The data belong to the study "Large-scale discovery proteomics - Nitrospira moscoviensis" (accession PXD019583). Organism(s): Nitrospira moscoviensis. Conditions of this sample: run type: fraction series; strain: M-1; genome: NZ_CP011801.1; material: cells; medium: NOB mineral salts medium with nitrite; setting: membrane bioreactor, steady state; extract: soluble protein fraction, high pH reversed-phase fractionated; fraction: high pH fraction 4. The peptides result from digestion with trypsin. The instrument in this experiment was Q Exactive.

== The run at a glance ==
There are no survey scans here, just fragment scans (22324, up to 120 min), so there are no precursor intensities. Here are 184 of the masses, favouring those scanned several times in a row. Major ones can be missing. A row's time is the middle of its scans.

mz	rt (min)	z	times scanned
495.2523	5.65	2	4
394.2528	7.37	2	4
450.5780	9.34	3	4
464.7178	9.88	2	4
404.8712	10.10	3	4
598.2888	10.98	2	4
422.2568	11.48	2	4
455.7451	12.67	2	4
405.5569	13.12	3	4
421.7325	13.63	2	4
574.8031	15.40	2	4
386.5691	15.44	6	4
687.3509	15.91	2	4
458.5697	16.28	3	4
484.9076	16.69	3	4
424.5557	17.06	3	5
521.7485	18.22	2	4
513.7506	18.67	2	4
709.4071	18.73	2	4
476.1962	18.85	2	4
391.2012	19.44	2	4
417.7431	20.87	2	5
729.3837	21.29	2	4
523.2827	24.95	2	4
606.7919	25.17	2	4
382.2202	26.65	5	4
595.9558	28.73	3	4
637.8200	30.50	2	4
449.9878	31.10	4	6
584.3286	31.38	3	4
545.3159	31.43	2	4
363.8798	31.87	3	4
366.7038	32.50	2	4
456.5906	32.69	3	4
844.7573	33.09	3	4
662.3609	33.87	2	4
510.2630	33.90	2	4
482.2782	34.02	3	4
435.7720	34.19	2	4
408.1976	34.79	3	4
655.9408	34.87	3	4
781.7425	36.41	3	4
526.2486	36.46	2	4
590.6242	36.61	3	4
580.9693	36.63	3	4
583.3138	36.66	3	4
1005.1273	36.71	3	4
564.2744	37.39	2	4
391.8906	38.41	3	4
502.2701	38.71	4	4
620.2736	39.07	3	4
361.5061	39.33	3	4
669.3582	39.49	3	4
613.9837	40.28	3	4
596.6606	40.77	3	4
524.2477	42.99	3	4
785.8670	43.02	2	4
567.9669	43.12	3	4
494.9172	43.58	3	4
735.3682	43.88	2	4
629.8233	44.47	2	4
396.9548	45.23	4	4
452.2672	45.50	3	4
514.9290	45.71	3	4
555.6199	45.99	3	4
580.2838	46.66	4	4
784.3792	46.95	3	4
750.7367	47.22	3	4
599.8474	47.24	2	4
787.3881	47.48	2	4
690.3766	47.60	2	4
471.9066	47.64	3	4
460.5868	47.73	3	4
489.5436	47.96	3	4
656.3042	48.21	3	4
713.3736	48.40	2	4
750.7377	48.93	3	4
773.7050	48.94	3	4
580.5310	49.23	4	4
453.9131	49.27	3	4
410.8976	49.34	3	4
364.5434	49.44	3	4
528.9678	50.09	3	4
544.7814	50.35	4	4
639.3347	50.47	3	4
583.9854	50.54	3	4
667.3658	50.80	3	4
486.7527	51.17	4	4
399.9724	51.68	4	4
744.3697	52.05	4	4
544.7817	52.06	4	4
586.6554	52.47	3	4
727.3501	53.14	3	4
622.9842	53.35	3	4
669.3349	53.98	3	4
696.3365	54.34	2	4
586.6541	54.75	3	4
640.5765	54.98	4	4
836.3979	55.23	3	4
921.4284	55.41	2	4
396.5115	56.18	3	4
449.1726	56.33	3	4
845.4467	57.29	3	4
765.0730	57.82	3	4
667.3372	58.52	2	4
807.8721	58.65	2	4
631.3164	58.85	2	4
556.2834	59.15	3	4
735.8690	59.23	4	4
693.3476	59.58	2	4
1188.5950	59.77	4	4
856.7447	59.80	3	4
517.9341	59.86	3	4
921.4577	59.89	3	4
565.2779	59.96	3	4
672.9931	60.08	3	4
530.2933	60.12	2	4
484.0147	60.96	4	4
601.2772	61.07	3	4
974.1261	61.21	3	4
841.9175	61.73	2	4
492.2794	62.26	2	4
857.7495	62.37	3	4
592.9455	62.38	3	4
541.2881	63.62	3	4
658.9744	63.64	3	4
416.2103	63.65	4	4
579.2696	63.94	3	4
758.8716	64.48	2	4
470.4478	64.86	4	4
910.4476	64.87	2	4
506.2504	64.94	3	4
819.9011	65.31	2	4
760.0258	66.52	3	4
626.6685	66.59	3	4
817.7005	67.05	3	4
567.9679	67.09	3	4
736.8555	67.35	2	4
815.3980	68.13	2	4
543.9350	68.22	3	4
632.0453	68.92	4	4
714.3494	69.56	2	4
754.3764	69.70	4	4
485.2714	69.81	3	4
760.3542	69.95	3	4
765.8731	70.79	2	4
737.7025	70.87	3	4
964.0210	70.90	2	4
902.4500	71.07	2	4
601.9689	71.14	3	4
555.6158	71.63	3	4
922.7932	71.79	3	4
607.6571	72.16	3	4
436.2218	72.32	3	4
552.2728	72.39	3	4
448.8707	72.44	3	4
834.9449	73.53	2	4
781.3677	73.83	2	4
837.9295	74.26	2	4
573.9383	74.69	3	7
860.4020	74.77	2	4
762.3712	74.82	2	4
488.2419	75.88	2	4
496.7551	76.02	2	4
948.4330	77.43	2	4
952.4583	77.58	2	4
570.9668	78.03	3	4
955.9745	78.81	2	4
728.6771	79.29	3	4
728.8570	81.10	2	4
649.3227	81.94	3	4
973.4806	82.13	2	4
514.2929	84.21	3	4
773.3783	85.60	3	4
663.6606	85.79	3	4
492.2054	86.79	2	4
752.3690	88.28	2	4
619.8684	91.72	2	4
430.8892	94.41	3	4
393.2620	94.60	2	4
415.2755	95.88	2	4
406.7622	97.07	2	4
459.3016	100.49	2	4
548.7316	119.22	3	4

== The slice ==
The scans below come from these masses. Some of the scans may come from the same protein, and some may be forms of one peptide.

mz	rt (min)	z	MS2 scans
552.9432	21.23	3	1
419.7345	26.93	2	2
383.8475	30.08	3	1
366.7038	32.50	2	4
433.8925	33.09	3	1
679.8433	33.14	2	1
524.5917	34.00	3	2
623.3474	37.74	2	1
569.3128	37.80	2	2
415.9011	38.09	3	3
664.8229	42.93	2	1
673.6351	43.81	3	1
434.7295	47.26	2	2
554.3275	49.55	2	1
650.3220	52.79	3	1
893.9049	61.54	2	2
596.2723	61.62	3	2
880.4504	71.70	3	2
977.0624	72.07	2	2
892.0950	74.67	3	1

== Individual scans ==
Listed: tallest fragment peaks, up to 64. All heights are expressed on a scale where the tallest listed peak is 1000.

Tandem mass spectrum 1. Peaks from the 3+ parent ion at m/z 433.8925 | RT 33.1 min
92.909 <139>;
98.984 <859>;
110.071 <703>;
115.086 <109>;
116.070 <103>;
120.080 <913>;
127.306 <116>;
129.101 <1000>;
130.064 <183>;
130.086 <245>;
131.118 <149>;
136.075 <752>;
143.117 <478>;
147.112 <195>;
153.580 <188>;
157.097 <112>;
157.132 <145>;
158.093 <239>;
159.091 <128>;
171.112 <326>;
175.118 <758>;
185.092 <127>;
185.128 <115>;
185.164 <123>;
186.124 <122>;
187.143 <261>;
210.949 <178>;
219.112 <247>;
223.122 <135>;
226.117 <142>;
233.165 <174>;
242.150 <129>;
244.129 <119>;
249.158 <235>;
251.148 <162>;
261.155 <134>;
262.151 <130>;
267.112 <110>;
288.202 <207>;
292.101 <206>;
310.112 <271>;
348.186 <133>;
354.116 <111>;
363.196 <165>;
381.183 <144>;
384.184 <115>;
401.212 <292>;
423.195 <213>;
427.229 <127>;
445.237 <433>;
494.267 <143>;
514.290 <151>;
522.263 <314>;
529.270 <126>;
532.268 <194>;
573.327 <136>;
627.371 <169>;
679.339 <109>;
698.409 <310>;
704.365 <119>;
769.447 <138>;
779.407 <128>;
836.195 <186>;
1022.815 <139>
Peak assignments: 147.112 y1 +K | 261.155 y2 +N | 348.186 y3 +S | 445.237 y4 +P | 223.122 y4++ | 532.268 y5 +S | 679.339 y6 +F | 157.097 b2 +VG | 522.263 b5 +DHL | 130.086 y1-NH3 | 427.229 y4-H2O | 129.101 a2 | 244.129 a3 | 494.267 a5 | 310.112 internal-GDH | 423.195 internal-GDHL | 110.071 Imm-H | 120.080 Imm-F
Putative peptide: VGDHLVFSPSNK (confidence 0.99)

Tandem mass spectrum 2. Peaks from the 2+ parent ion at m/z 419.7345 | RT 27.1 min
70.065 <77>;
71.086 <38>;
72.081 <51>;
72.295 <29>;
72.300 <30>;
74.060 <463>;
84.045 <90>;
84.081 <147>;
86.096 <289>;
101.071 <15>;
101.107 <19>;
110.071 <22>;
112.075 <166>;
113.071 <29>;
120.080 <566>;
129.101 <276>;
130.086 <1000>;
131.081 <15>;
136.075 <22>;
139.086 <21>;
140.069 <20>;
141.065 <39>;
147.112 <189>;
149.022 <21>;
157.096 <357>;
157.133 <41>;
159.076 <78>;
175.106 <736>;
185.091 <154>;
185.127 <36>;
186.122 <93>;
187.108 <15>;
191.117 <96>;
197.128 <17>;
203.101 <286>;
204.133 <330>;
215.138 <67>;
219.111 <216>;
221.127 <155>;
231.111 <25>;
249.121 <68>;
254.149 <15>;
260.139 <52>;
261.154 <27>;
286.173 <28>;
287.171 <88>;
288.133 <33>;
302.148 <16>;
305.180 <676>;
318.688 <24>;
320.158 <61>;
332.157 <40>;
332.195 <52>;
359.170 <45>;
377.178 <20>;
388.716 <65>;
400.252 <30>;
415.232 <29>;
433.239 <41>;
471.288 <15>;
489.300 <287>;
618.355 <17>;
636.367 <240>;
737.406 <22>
Peak assignments: 147.112 y1 +K | 204.133 y2 +G | 305.180 y3 +T | 489.300 y5 +AI | 636.367 y6 +F | 318.688 y6++ | 203.101 b2 +TT | 129.101 y1-H2O | 130.086 y1-NH3 | 186.122 y2-H2O | 187.108 y2-NH3 | 287.171 y3-H2O | 400.252 y4-H2O | 471.288 y5-H2O | 618.355 y6-H2O | 185.091 b2-H2O | 332.157 b3-H2O | 74.060 a1 | 175.106 a2 | 131.081 internal-TG-CO | 141.065 internal-TG-H2O | 157.133 internal-AI-CO | 159.076 internal-TG | 185.127 internal-AI | 191.117 internal-FA-CO | 197.128 internal-IT-H2O | 215.138 internal-IT | 219.111 internal-FA | 221.127 internal-TF-CO | 231.111 internal-TF-H2O | 249.121 internal-TF | 286.173 internal-AIT | 302.148 internal-TFA-H2O | 320.158 internal-TFA | 332.195 internal-FAI | 433.239 internal-TFAI | 84.081 Imm-K-NH3 | 86.096 Imm-L/I | 101.107 Imm-K | 120.080 Imm-F
Putative peptide: TTFAITGK (confidence 0.99)

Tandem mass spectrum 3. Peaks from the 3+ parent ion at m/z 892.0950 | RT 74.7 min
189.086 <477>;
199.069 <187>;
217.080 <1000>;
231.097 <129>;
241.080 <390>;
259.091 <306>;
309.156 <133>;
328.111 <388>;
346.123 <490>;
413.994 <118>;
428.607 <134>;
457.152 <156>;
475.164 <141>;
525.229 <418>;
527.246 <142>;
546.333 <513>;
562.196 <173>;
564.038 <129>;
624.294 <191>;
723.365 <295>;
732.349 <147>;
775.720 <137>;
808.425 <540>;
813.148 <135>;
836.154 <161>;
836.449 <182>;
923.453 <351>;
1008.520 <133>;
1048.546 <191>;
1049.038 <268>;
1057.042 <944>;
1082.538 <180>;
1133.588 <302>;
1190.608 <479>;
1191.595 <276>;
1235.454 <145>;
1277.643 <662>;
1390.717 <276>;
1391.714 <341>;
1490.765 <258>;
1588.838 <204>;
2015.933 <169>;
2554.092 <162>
Peak assignments: 546.333 y5 | 808.425 y7 +FD | 923.453 y8 +D | 1133.588 y10 +PI | 1190.608 y11 +G | 1277.643 y12 +S | 1390.717 y13 +L | 1008.520 y19++ | 1057.042 y20++ +P | 217.080 b2 +SE | 346.123 b3 +E | 475.164 b4 +E | 562.196 b5 +S | 199.069 b2-H2O | 328.111 b3-H2O | 457.152 b4-H2O | 189.086 a2 | 231.097 internal-EE-CO | 241.080 internal-EE-H2O | 259.091 internal-EE | 309.156 internal-PPN | 525.229 internal-PPNTD | 527.246 internal-PNTDV | 624.294 internal-PPNTDV | 1391.714 y13 isotope
Putative peptide: SEEESPPNTDVVLSGPIDFDAATKR (confidence 0.99)

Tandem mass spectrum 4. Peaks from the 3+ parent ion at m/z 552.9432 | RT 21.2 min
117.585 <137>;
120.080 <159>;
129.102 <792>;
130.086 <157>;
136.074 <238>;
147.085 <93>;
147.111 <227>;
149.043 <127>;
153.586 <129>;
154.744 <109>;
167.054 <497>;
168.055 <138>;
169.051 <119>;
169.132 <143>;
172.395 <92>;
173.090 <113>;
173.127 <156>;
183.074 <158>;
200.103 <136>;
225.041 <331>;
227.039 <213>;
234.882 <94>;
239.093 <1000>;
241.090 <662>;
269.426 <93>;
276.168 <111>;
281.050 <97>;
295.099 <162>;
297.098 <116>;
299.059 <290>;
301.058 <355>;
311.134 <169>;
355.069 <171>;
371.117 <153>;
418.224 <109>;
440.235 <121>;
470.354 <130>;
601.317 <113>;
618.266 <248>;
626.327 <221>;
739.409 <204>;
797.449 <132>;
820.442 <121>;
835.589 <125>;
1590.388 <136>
Peak assignments: 147.111 y1 +K | 820.442 y7 | 200.103 b2 +AQ | 129.102 y1-H2O | 130.086 y1-NH3 | 183.074 b2-NH3 | 311.134 b3-NH3 | 120.080 Imm-F | 136.074 Imm-Y
Putative peptide: AQQAFYQHGLQHTK (confidence 0.60)

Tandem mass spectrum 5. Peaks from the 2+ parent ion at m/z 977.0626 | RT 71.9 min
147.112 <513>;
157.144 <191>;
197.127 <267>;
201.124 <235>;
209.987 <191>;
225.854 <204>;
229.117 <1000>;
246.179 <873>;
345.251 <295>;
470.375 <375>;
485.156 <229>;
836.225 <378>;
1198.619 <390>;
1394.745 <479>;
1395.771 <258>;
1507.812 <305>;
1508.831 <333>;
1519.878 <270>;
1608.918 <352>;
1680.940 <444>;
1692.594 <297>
Peak assignments: 147.112 y1 +K | 246.179 y2 +V | 345.251 y3 +V | 229.117 b2 +VE | 1198.619 b10 | 1394.745 b12 +PV | 1507.812 b13 +I | 1608.918 y14-NH3 | 201.124 a2 | 197.127 internal-PV
Putative peptide: VEVEEITLREPVITVVK (confidence 0.90)

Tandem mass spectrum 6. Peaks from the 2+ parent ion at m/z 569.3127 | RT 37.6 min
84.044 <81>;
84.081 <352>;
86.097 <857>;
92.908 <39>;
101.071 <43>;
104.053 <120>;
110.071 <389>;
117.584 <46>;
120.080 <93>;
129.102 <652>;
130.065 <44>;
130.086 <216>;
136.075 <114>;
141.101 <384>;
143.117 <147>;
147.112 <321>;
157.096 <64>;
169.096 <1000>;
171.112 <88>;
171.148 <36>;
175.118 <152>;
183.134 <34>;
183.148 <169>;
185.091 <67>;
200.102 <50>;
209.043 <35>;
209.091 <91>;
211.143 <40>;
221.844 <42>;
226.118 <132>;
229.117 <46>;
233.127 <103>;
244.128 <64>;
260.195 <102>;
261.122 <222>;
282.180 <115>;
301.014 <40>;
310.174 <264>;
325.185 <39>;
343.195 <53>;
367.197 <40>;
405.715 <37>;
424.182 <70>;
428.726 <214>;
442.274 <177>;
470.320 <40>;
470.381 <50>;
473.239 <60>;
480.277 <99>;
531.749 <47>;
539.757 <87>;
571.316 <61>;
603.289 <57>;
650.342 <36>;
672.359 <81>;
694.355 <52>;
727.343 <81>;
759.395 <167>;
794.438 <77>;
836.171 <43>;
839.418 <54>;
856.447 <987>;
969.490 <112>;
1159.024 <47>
Peak assignments: 175.118 y1 +R | 442.274 y4 +GPL | 571.316 y5 +E | 672.359 y6 +T | 759.395 y7 +S | 856.447 y8 +P | 428.726 y8++ | 169.096 b2 +AP | 282.180 b3 +I | 839.418 y8-NH3 | 141.101 a2 | 157.096 internal-PS-CO | 183.148 internal-PI-CO | 185.091 internal-PS | 211.143 internal-PI | 84.044 Imm-E-H2O | 86.097 Imm-L/I
Putative peptide: APIPSTEGPLR (confidence 0.99)

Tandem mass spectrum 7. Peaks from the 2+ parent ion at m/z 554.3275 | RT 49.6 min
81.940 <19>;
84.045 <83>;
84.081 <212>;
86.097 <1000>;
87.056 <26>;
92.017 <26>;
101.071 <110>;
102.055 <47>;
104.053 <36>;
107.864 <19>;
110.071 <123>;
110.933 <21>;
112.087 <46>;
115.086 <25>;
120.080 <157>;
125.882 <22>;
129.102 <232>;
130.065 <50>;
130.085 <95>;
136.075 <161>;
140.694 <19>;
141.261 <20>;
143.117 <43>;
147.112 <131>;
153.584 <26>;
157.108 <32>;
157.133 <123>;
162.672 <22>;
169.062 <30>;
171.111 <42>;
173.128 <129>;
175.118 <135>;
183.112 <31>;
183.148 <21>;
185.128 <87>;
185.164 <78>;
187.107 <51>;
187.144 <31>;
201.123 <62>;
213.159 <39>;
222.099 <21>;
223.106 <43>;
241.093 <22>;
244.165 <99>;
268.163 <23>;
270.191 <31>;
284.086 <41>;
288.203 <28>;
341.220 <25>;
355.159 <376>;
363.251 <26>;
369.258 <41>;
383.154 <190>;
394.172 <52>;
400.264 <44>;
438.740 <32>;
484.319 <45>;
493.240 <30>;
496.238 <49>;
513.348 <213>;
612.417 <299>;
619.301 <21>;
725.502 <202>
Peak assignments: 147.112 y1 +K | 244.165 y2 +P | 400.264 y3 +R | 513.348 y4 +L | 612.417 y5 +V | 725.502 y6 +L | 363.251 y6++ | 169.062 b2 +(pyro)-QG | 284.086 b3 +D | 383.154 b4 +V | 496.238 b5 +L | 129.102 y1-H2O | 130.085 y1-NH3 | 84.045 a1 | 355.159 a4 | 185.164 internal-VL-CO | 213.159 internal-VL | 270.191 internal-LR | 369.258 internal-VLR | 84.081 Imm-K-NH3 | 86.097 Imm-L/I | 101.071 Imm-Q | 112.087 Imm-R-NH3
Putative peptide: (pyro)-QGDVLVLRPK (confidence 0.99)

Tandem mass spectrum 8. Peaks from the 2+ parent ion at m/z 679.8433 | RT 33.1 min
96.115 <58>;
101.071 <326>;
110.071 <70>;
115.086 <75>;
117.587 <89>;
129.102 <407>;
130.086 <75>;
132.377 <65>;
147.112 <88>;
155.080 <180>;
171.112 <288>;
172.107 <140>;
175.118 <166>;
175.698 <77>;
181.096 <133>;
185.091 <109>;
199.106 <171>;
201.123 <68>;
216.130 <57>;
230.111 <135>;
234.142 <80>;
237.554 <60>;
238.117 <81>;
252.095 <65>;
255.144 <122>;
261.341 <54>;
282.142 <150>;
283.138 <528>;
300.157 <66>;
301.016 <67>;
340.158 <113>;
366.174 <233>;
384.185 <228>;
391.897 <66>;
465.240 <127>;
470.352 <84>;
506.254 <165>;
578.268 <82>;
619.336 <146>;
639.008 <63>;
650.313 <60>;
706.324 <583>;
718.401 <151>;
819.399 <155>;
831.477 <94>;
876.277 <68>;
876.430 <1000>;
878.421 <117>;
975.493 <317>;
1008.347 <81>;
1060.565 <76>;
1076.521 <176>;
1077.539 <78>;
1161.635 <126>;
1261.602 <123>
Peak assignments: 175.118 y1 +R | 578.268 y5 | 706.324 y7 +GA | 819.399 y8 +I | 876.430 y9 +G | 975.493 y10 +V | 155.080 b2 +PG | 283.138 b3 +Q | 384.185 b4 +T | 366.174 b4-H2O | 465.240 b5-H2O | 255.144 a3 | 171.112 internal-GI | 201.123 internal-TV | 230.111 internal-QT | 101.071 Imm-Q
Putative peptide: PGQTVGIGAGQMSR (confidence 0.99)

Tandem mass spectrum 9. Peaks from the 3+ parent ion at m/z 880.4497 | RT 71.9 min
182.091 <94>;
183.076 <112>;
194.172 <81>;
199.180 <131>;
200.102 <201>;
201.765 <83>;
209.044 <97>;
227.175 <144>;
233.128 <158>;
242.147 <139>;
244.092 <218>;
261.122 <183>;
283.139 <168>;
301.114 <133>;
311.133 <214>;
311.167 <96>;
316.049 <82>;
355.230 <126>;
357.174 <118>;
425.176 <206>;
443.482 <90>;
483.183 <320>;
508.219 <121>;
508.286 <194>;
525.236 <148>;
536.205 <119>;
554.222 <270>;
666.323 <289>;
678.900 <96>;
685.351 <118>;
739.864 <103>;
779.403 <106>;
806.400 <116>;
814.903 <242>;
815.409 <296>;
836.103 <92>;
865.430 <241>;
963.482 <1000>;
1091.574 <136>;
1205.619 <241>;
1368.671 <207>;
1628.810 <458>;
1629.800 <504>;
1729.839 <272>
Peak assignments: 508.286 y4 | 963.482 y8 | 1091.574 y9 +K | 1205.619 y10 +N | 1368.671 y11 +Y | 1628.810 y13 +PY | 814.903 y13++ | 1729.839 y14 +T | 865.430 y14++ | 200.102 b2 +QA | 806.400 y13-NH3++ | 182.091 b2-H2O | 183.076 b2-NH3 | 311.133 b4-NH3 | 425.176 b5-H2O | 483.183 b6-NH3 | 554.222 b7-NH3 | 666.323 b8-H2O | 779.403 b9-H2O | 199.180 internal-LL-CO | 227.175 internal-LL | 233.128 internal-PY-CO | 242.147 internal-GAL | 244.092 internal-GAD | 261.122 internal-PY | 301.114 internal-GADG | 355.230 internal-GALL | 357.174 internal-DGAL | 815.409 y13++ isotope | 1629.800 y13 isotope
Putative peptide: QAGADGALLITPYYNKPTQEGLYR (confidence 0.90)

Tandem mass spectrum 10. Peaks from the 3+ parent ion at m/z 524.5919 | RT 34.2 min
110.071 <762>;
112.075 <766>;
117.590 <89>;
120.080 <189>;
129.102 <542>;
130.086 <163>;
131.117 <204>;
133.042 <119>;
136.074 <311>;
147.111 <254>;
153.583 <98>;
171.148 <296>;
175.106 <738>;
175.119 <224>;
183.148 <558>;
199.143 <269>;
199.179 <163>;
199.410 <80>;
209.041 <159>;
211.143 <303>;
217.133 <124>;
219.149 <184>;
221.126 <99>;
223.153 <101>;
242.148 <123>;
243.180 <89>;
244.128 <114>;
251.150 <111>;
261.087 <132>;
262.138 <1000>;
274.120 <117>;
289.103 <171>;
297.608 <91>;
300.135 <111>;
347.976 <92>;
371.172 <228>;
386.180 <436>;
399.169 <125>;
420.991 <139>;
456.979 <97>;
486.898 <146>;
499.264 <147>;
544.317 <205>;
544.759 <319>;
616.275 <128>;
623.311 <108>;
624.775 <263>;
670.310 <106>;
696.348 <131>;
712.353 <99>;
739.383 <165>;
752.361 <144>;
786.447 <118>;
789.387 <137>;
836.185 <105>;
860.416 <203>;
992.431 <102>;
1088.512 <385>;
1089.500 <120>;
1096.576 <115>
Peak assignments: 147.111 y1 +K | 262.138 y2 +D | 789.387 y6 | 860.416 y7 +A | 1088.512 y9 +PM | 544.759 y9++ | 624.775 y10++ +C(cam) | 486.898 y12+++ +PL | 211.143 b2 +LP | 712.353 b6 | 129.102 y1-H2O | 130.086 y1-NH3 | 244.128 y2-H2O | 183.148 a2 | 300.135 internal-PMA | 371.172 internal-PLC(cam) | 386.180 internal-NRD | 133.042 Imm-C(cam)
Putative peptide: LPLC(cam)PMAQENRDK (confidence 0.99)

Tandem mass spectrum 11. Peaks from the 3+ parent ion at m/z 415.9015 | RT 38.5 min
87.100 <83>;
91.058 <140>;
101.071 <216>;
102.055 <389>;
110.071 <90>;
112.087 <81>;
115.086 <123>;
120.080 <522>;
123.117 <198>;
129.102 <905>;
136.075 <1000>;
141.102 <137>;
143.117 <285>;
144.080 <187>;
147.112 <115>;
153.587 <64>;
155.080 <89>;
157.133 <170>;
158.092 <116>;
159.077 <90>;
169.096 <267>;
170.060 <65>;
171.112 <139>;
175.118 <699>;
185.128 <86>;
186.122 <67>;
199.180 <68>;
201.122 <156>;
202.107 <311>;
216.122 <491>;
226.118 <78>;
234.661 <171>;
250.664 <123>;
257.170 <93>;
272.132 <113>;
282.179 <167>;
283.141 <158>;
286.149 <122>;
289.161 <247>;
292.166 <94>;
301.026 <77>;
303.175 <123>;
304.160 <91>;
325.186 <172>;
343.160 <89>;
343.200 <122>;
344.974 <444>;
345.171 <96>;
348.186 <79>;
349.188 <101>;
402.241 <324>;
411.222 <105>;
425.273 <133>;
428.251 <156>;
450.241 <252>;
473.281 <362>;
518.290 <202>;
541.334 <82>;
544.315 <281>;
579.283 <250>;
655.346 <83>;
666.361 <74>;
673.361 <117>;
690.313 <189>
Peak assignments: 175.118 y1 +R | 289.161 y2 +N | 402.241 y3 +L | 473.281 y4 +A | 544.315 y5 +A | 673.361 y6 +E | 292.166 b2 +YK | 158.092 y1-NH3 | 272.132 y2-NH3 | 655.346 y6-H2O | 282.179 internal-PAI | 411.222 internal-PAIE | 102.055 Imm-E | 112.087 Imm-R-NH3 | 136.075 Imm-Y
Putative peptide: YKPAIEAALNR (confidence 0.99)
Another precursor seems to contribute: LKDALQEFQR (3+, m/z 416.56): 303.175 y2 | 428.251 b4 | 450.241 y3 | 541.334 b5 | 579.283 y4

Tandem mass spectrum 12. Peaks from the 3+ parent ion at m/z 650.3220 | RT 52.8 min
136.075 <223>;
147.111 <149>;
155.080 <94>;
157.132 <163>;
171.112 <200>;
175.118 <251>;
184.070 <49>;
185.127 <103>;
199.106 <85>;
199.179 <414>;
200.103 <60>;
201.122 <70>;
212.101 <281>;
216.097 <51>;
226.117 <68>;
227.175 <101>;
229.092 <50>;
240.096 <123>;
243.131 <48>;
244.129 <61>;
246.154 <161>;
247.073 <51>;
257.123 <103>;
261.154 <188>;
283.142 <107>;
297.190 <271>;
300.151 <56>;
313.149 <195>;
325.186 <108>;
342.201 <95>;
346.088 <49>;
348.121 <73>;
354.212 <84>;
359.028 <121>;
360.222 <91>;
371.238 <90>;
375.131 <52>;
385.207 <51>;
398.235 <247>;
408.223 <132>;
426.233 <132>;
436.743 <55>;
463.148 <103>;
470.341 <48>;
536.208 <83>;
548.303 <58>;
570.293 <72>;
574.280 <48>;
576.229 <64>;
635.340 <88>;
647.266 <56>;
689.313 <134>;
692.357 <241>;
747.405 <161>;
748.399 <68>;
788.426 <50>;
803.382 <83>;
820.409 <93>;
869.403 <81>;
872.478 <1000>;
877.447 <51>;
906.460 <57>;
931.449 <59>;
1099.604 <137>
Peak assignments: 147.111 y1 +K | 261.154 y2 +N | 360.222 y3 +V | 548.303 y5 +ST | 635.340 y6 +S | 692.357 y7 +G | 820.409 y8 +Q | 227.175 b2 +II | 342.201 b3 +D | 574.280 b5 +TM | 689.313 b6 +D | 244.129 y2-NH3 | 803.382 y8-NH3 | 931.449 y9-NH3 | 199.179 a2 | 348.121 internal-DTM | 463.148 internal-DTMD
Putative peptide: IIDTMDLAQQQGSSTVNK (confidence 0.99)
Another precursor seems to contribute: TPGGLPSTVLEAR (2+, m/z 649.36): 175.118 y1 | 199.106 b2 | 246.154 y2 | 313.149 b4 | 426.233 b5 | 872.478 y8 | 1099.604 y11

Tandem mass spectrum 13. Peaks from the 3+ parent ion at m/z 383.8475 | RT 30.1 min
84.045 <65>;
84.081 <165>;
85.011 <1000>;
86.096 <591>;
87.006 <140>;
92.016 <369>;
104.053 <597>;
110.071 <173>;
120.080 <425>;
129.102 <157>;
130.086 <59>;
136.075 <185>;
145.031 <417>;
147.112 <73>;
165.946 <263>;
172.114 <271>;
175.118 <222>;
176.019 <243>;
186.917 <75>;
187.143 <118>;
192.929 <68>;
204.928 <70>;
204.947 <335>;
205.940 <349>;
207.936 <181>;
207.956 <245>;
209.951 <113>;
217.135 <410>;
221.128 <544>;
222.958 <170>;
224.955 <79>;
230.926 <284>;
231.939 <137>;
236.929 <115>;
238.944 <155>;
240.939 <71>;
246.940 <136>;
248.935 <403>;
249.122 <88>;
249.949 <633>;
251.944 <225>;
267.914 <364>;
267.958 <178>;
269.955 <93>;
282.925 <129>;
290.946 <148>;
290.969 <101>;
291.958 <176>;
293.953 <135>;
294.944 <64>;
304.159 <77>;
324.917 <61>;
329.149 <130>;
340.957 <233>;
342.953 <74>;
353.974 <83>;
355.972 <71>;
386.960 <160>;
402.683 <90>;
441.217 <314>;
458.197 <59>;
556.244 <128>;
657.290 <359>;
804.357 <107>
Peak assignments: 175.118 y1 +R | 304.159 y2 +E | 441.217 y3 +H | 556.244 y4 +D | 657.290 y5 +T | 329.149 y5++ | 804.357 y6 +F | 402.683 y6++ | 217.135 a2 | 84.045 Imm-E-H2O | 86.096 Imm-L/I | 104.053 Imm-M | 110.071 Imm-H | 120.080 Imm-F
Putative peptide: MLTFTDHER (confidence 0.99)

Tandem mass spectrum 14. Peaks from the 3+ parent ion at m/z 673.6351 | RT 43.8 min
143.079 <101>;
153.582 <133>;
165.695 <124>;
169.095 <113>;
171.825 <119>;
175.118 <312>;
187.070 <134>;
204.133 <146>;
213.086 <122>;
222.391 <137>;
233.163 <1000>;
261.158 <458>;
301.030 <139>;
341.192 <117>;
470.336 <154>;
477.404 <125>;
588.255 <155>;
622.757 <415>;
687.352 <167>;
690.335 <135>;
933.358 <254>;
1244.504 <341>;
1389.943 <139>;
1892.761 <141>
Peak assignments: 204.133 y2 +GK | 341.192 y3 +H | 588.255 y5 +SC(cam) | 933.358 y8 +NC(cam)A | 1244.504 y11 +PDV | 622.757 y11++ | 261.158 b2 +LF | 233.163 a2 | 187.070 internal-GE | 213.086 internal-PD
Putative peptide: LFIGETNPDVNC(cam)ASC(cam)HGK (confidence 0.90)

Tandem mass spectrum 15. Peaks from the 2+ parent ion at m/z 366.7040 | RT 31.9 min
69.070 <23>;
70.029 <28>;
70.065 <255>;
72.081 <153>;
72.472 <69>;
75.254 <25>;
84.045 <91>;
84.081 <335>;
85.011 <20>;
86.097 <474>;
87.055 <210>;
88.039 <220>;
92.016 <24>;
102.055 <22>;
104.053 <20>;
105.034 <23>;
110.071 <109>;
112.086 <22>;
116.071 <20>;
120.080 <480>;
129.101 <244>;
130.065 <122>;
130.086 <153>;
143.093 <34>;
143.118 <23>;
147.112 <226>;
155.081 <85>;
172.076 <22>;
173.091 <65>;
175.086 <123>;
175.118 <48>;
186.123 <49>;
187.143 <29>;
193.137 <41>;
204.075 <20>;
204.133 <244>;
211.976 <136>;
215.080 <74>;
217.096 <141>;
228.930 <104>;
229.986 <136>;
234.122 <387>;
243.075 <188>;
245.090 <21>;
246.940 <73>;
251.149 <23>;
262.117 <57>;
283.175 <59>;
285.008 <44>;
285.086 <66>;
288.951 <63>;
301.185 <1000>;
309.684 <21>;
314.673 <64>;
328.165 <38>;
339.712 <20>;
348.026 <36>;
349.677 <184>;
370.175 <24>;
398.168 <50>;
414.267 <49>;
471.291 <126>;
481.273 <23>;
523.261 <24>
Peak assignments: 147.112 y1 +K | 204.133 y2 +G | 301.185 y3 +P | 414.267 y4 +L | 471.291 y5 +G | 309.684 y6++ +F | 262.117 b2 +NF | 129.101 y1-H2O | 130.086 y1-NH3 | 186.123 y2-H2O | 283.175 y3-H2O | 245.090 b2-NH3 | 87.055 a1 | 234.122 a2 | 155.081 internal-PG | 70.065 Imm-P | 84.081 Imm-K-NH3 | 86.097 Imm-L/I | 120.080 Imm-F
Putative peptide: NFGLPGK (confidence 0.99)

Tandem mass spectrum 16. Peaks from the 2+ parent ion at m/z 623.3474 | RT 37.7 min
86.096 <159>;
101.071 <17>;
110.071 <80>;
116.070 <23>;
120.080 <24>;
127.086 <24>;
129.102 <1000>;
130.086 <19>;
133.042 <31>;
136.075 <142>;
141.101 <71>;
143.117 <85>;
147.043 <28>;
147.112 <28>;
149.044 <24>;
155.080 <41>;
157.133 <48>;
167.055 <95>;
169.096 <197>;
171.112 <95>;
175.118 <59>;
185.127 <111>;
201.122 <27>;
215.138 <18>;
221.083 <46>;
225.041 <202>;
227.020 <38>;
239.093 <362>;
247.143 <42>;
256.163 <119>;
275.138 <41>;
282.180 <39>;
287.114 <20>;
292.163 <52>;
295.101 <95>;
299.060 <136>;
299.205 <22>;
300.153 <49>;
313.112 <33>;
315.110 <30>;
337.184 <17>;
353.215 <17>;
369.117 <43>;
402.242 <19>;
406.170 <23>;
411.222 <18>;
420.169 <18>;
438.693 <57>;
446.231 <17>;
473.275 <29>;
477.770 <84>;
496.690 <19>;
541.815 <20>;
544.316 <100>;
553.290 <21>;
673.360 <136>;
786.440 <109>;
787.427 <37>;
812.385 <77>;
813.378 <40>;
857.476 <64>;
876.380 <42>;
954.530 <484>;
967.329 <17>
Same neutral mass as scan 11, in a different charge state. The peaks in common include scan 11's b2, y1, y3, y4, y5 and y6.
Peak assignments: 175.118 y1 +R | 402.242 y3 +LN | 473.275 y4 +A | 544.316 y5 +A | 673.360 y6 +E | 337.184 y6++ | 786.440 y7 +I | 857.476 y8 +A | 954.530 y9 +P | 477.770 y9++ | 541.815 y10++ +K | 292.163 b2 +YK | 275.138 b2-NH3 | 256.163 internal-AAL | 282.180 internal-PAI | 411.222 internal-PAIE | 553.290 internal-PAIEAA | 86.096 Imm-L/I | 136.075 Imm-Y
Putative peptide: YKPAIEAALNR (confidence 0.99)

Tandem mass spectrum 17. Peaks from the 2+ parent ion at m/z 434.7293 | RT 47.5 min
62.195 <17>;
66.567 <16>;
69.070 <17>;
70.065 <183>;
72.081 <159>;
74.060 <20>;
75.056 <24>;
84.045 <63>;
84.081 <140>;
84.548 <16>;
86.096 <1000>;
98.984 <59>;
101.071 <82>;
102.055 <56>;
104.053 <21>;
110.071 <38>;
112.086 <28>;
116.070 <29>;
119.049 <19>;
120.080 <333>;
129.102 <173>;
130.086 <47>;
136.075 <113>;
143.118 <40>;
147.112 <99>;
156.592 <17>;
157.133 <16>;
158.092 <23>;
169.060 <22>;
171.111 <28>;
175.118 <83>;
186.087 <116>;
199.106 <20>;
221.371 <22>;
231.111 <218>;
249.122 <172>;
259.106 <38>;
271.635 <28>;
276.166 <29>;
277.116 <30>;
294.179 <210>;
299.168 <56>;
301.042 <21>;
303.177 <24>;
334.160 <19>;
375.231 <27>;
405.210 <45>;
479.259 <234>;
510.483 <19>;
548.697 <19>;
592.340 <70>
Peak assignments: 147.112 y1 +K | 294.179 y2 +F | 479.259 y4 +GQ | 592.340 y5 +L | 277.116 b2 +EF | 129.102 y1-H2O | 130.086 y1-NH3 | 405.210 y3-NH3 | 259.106 b2-H2O | 102.055 a1 | 249.122 a2 | 143.118 internal-LG-CO | 158.092 internal-GQ-CO | 171.111 internal-LG | 186.087 internal-GQ | 299.168 internal-LGQ | 84.045 Imm-E-H2O | 84.081 Imm-K-NH3 | 86.096 Imm-L/I | 101.071 Imm-Q | 120.080 Imm-F
Putative peptide: EFLGQFK (confidence 0.95)

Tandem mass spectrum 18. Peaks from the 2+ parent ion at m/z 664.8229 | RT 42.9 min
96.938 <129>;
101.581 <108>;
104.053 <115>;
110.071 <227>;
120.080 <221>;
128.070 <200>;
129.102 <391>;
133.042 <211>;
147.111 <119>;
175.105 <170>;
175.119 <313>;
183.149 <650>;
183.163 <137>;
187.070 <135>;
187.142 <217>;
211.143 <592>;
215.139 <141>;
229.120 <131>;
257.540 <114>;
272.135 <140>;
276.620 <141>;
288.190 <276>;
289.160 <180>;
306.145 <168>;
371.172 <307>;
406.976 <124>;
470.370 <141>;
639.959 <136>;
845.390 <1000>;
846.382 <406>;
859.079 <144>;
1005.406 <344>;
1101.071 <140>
Peak assignments: 175.119 y1 +R | 289.160 y2 +N | 845.390 y7 | 1005.406 y8 +C(cam) | 211.143 b2 +LP | 272.135 y2-NH3 | 183.149 a2 | 371.172 internal-PLC(cam) | 104.053 Imm-M | 133.042 Imm-C(cam)
Putative peptide: LPLC(cam)PMAQENR (confidence 0.99)

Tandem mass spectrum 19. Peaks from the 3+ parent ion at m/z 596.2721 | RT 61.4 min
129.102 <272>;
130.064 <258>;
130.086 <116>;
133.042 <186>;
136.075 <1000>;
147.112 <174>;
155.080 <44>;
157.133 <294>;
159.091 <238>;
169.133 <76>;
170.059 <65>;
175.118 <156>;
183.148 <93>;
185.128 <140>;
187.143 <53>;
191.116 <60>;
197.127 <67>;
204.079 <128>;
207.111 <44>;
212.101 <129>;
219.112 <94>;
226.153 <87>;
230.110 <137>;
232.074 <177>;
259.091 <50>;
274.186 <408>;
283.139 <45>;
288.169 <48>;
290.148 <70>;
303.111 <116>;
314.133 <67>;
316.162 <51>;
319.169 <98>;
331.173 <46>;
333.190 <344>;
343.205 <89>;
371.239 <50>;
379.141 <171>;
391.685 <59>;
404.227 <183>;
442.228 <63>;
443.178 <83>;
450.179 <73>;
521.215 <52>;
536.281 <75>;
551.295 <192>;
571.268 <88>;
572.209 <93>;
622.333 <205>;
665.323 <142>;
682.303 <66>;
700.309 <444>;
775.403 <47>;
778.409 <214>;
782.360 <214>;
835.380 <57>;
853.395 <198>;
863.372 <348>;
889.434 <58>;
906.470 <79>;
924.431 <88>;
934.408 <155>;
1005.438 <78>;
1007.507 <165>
Peak assignments: 147.112 y1 +K | 333.190 y2 +W | 404.227 y3 +A | 551.295 y4 +F | 622.333 y5 +A | 782.360 y6 +C(cam) | 391.685 y6++ | 853.395 y7 +A | 924.431 y8 +A | 226.153 b2 +KP | 442.228 b4 +TD | 571.268 b5 +E | 700.309 b6 +E | 863.372 b7 +Y | 934.408 b8 +A | 1005.438 b9 +A | 129.102 y1-H2O | 130.086 y1-NH3 | 316.162 y2-NH3 | 682.303 b6-H2O | 835.380 a7 | 191.116 internal-AF-CO | 204.079 internal-AC(cam)-CO | 219.112 internal-AF | 232.074 internal-AC(cam) | 259.091 internal-EE | 290.148 internal-AFA | 303.111 internal-AAC(cam) | 314.133 internal-PTD | 379.141 internal-C(cam)AF | 443.178 internal-PTDE | 450.179 internal-AC(cam)AF | 133.042 Imm-C(cam) | 136.075 Imm-Y | 159.091 Imm-W
Putative peptide: KPTDEEYAAC(cam)AFAWK (confidence 0.99)
Another precursor seems to contribute: AITQLEFDVR (2+, m/z 596.32): 175.118 y1 | 185.128 b2 | 274.186 y2 | 536.281 y4 | 665.323 y5 | 778.409 y6 | 1007.507 y8

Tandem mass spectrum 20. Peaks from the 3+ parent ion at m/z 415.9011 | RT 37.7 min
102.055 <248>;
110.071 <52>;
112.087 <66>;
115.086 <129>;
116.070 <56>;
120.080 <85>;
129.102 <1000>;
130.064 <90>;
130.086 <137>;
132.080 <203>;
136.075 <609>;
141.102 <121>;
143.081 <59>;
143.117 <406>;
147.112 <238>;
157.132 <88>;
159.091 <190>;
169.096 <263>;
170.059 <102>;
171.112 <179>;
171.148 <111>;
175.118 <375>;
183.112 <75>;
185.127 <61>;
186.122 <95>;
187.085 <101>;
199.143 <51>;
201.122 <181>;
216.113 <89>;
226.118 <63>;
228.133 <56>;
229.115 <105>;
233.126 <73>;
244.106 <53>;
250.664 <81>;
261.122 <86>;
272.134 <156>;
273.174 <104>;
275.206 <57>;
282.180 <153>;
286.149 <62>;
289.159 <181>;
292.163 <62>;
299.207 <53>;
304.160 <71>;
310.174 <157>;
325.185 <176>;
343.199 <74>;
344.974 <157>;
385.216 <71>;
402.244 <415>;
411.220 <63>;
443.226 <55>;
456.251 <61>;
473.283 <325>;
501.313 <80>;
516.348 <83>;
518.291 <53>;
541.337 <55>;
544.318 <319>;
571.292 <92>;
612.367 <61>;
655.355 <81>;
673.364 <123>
Same precursor as scan 11. Recurring here: scan 11's b2, y1, y2, y3, y4, y5 and y6.
Peak assignments: 175.118 y1 +R | 289.159 y2 +N | 402.244 y3 +L | 473.283 y4 +A | 544.318 y5 +A | 673.364 y6 +E | 292.163 b2 +YK | 272.134 y2-NH3 | 385.216 y3-NH3 | 456.251 y4-NH3 | 655.355 y6-H2O | 443.226 b4-NH3 | 282.180 internal-PAI | 411.220 internal-PAIE | 102.055 Imm-E | 112.087 Imm-R-NH3 | 136.075 Imm-Y
Putative peptide: YKPAIEAALNR (confidence 0.98)

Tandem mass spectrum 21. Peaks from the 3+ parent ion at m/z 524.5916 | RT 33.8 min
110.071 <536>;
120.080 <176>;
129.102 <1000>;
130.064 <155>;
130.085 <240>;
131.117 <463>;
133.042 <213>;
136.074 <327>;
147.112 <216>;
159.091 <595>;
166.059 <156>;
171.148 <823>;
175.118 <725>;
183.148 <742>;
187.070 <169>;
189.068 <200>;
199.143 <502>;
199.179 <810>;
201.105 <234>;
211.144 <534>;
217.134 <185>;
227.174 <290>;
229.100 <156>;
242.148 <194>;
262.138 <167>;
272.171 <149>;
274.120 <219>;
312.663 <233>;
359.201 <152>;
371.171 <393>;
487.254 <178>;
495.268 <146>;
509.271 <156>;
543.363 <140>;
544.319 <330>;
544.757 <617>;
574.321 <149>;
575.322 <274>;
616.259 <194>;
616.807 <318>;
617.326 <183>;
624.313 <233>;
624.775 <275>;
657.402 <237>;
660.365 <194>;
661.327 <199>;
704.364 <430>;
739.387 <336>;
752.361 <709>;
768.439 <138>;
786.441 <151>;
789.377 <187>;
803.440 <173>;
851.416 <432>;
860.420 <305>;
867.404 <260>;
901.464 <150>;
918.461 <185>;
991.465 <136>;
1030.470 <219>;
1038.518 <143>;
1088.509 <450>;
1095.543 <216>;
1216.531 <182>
Same precursor as scan 10 and at about the same time. The peaks in common include that scan's b2, y1, y2, y6, y7, y9, y9++ and y10++.
Peak assignments: 147.112 y1 +K | 262.138 y2 +D | 661.327 y5 +ENR | 789.377 y6 +Q | 860.420 y7 +A | 991.465 y8 +M | 1088.509 y9 +P | 544.757 y9++ | 624.775 y10++ +C(cam) | 211.144 b2 +LP | 129.102 y1-H2O | 130.085 y1-NH3 | 616.259 y10-NH3++ | 183.148 a2 | 371.171 internal-PLC(cam) | 133.042 Imm-C(cam)
Putative peptide: LPLC(cam)PMAQENRDK (confidence 0.99)
Another precursor seems to contribute: IIMGEYDGAHQSPR (3+, m/z 525.25): 175.118 y1 | 227.174 b2 | 272.171 y2 | 359.201 y3 | 867.404 y8 | 1030.470 y9 | 1216.531 y11

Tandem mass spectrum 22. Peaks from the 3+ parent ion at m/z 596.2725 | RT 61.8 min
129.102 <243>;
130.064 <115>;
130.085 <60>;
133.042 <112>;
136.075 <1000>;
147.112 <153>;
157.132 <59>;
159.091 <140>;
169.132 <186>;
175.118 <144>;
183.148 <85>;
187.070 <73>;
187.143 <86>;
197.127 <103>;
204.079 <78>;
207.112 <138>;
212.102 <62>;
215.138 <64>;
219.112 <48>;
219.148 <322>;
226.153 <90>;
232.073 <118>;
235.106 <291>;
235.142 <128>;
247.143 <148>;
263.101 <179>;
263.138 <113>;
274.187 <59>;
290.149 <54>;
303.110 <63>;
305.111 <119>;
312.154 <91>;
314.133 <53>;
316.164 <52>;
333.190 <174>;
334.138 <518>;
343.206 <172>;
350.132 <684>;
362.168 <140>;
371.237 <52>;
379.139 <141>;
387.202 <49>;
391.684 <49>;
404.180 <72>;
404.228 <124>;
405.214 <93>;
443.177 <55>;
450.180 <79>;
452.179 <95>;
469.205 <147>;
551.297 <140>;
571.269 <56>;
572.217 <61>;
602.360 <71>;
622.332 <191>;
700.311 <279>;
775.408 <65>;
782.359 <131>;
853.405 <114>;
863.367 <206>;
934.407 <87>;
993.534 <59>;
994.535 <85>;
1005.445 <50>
Same precursor as scan 19 and at about the same time. The peaks in common include that scan's y1, y2, y3, y4, y5, y6, y6++ and y7.
Peak assignments: 147.112 y1 +K | 333.190 y2 +W | 404.228 y3 +A | 551.297 y4 +F | 622.332 y5 +A | 782.359 y6 +C(cam) | 391.684 y6++ | 853.405 y7 +A | 226.153 b2 +KP | 571.269 b5 +TDE | 700.311 b6 +E | 863.367 b7 +Y | 934.407 b8 +A | 1005.445 b9 +A | 129.102 y1-H2O | 130.085 y1-NH3 | 316.164 y2-NH3 | 387.202 y3-NH3 | 290.149 internal-AFA | 303.110 internal-AAC(cam) | 314.133 internal-PTD | 379.139 internal-C(cam)AF | 443.177 internal-PTDE | 450.180 internal-AC(cam)AF | 572.217 internal-PTDEE | 133.042 Imm-C(cam) | 136.075 Imm-Y | 159.091 Imm-W
Putative peptide: KPTDEEYAAC(cam)AFAWK (confidence 0.99)

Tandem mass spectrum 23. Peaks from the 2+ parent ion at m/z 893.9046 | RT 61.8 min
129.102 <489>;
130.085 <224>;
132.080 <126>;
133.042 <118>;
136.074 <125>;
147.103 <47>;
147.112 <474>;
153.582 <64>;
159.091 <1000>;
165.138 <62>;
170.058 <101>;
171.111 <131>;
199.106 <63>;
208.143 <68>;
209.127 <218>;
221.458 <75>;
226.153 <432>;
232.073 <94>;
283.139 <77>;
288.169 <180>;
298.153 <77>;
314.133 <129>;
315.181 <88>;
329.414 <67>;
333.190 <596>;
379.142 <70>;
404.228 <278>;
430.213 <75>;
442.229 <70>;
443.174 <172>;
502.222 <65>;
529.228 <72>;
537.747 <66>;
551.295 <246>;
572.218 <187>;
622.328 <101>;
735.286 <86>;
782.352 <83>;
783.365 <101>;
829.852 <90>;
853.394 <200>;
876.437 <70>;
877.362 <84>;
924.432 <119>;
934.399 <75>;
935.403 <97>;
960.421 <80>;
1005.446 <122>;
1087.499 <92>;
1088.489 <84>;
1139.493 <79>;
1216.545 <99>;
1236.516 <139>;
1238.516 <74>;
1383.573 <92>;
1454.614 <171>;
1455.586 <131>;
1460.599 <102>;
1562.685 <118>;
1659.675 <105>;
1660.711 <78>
The same neutral mass as scan 19, in a different charge state and at about the same time. Recurring here: that scan's y1, y2, y3, y4, y5, y6, y7 and y8.
Peak assignments: 147.112 y1 +K | 333.190 y2 +W | 404.228 y3 +A | 551.295 y4 +F | 622.328 y5 +A | 782.352 y6 +C(cam) | 853.394 y7 +A | 924.432 y8 +A | 1087.499 y9 +Y | 1216.545 y10 +E | 1460.599 y12 +DE | 829.852 y14++ +PT | 226.153 b2 +KP | 442.229 b4 +TD | 934.399 b8 | 1005.446 b9 +A | 1236.516 b11 +C(cam)A | 1383.573 b12 +F | 1454.614 b13 +A | 129.102 y1-H2O | 130.085 y1-NH3 | 315.181 y2-H2O | 208.143 b2-H2O | 209.127 b2-NH3 | 171.111 internal-PT-CO | 199.106 internal-PT | 232.073 internal-AC(cam) | 314.133 internal-PTD | 379.142 internal-C(cam)AF | 443.174 internal-PTDE | 572.218 internal-PTDEE | 133.042 Imm-C(cam) | 136.074 Imm-Y | 159.091 Imm-W
Putative peptide: KPTDEEYAAC(cam)AFAWK (confidence 0.99)

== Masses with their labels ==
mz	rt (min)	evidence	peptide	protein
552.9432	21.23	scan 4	AQQAFYQHGLQHTK (uncertain)	TPM domain-containing protein (A0A0K2GJI0), if the peptide is right
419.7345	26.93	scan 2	TTFAITGK	AsmA domain-containing protein (A0A0K2G6P0)
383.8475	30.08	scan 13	MLTFTDHER	TPM domain-containing protein (A0A0K2GJI0)
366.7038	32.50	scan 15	NFGLPGK	Putative Cytochrome c (A0A0K2G980)
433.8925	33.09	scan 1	VGDHLVFSPSNK	cysNC
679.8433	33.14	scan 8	PGQTVGIGAGQMSR	purH
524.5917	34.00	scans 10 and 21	LPLC(cam)PMAQENRDK	dapA
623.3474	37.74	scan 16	YKPAIEAALNR	AsmA domain-containing protein (A0A0K2G6P0)
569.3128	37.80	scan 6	APIPSTEGPLR	AsmA domain-containing protein (A0A0K2G6P0)
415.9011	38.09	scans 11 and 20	YKPAIEAALNR	AsmA domain-containing protein (A0A0K2G6P0)
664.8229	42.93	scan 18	LPLC(cam)PMAQENR	dapA
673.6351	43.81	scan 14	LFIGETNPDVNC(cam)ASC(cam)HGK	Putative Cytochrome c (A0A0K2G980)
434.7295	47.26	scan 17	EFLGQFK	cysNC
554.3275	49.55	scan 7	(pyro)-QGDVLVLRPK	SpoVT-AbrB domain-containing protein (A0A0K2GA82)
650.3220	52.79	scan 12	IIDTMDLAQQQGSSTVNK	cysNC
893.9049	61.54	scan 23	KPTDEEYAAC(cam)AFAWK	purH
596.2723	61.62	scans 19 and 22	KPTDEEYAAC(cam)AFAWK	purH
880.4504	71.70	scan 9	QAGADGALLITPYYNKPTQEGLYR	dapA
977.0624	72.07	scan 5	VEVEEITLREPVITVVK	AsmA domain-containing protein (A0A0K2G6P0)
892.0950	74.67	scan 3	SEEESPPNTDVVLSGPIDFDAATKR	cysNC

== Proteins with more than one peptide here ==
- Scans 1, 3, 12 and 17: 4 peptides of sulfate adenylyltransferase (cysNC, A0A0K2G723). These scans cover residues 172-178, 255-266, 357-374 and 567-591 of its 616 residues.
- Scans 2, 5, 6, 11, 16 and 20: 4 peptides of AsmA domain-containing protein (NITMOv2_0201, A0A0K2G6P0). These scans cover residues 34-44, 99-115, 140-150 and 240-247 of its 549 residues.
- Scans 8, 19, 22 and 23: 2 peptides of Bifunctional purine biosynthesis protein PurH (purH, A0A0K2GBZ2). These scans cover residues 399-413 and 428-441 of its 517 residues.
- Scans 9, 10, 18 and 21: 3 peptides of 4-hydroxy-tetrahydrodipicolinate synthase (dapA, A0A0K2G8B5). These scans cover residues 93-116 and 267-279 of its 290 residues.
- Scans 14 and 15: 2 peptides of Putative Cytochrome c (NITMOv2_0731, A0A0K2G980). These scans cover residues 66-83 and 143-149 of its 182 residues.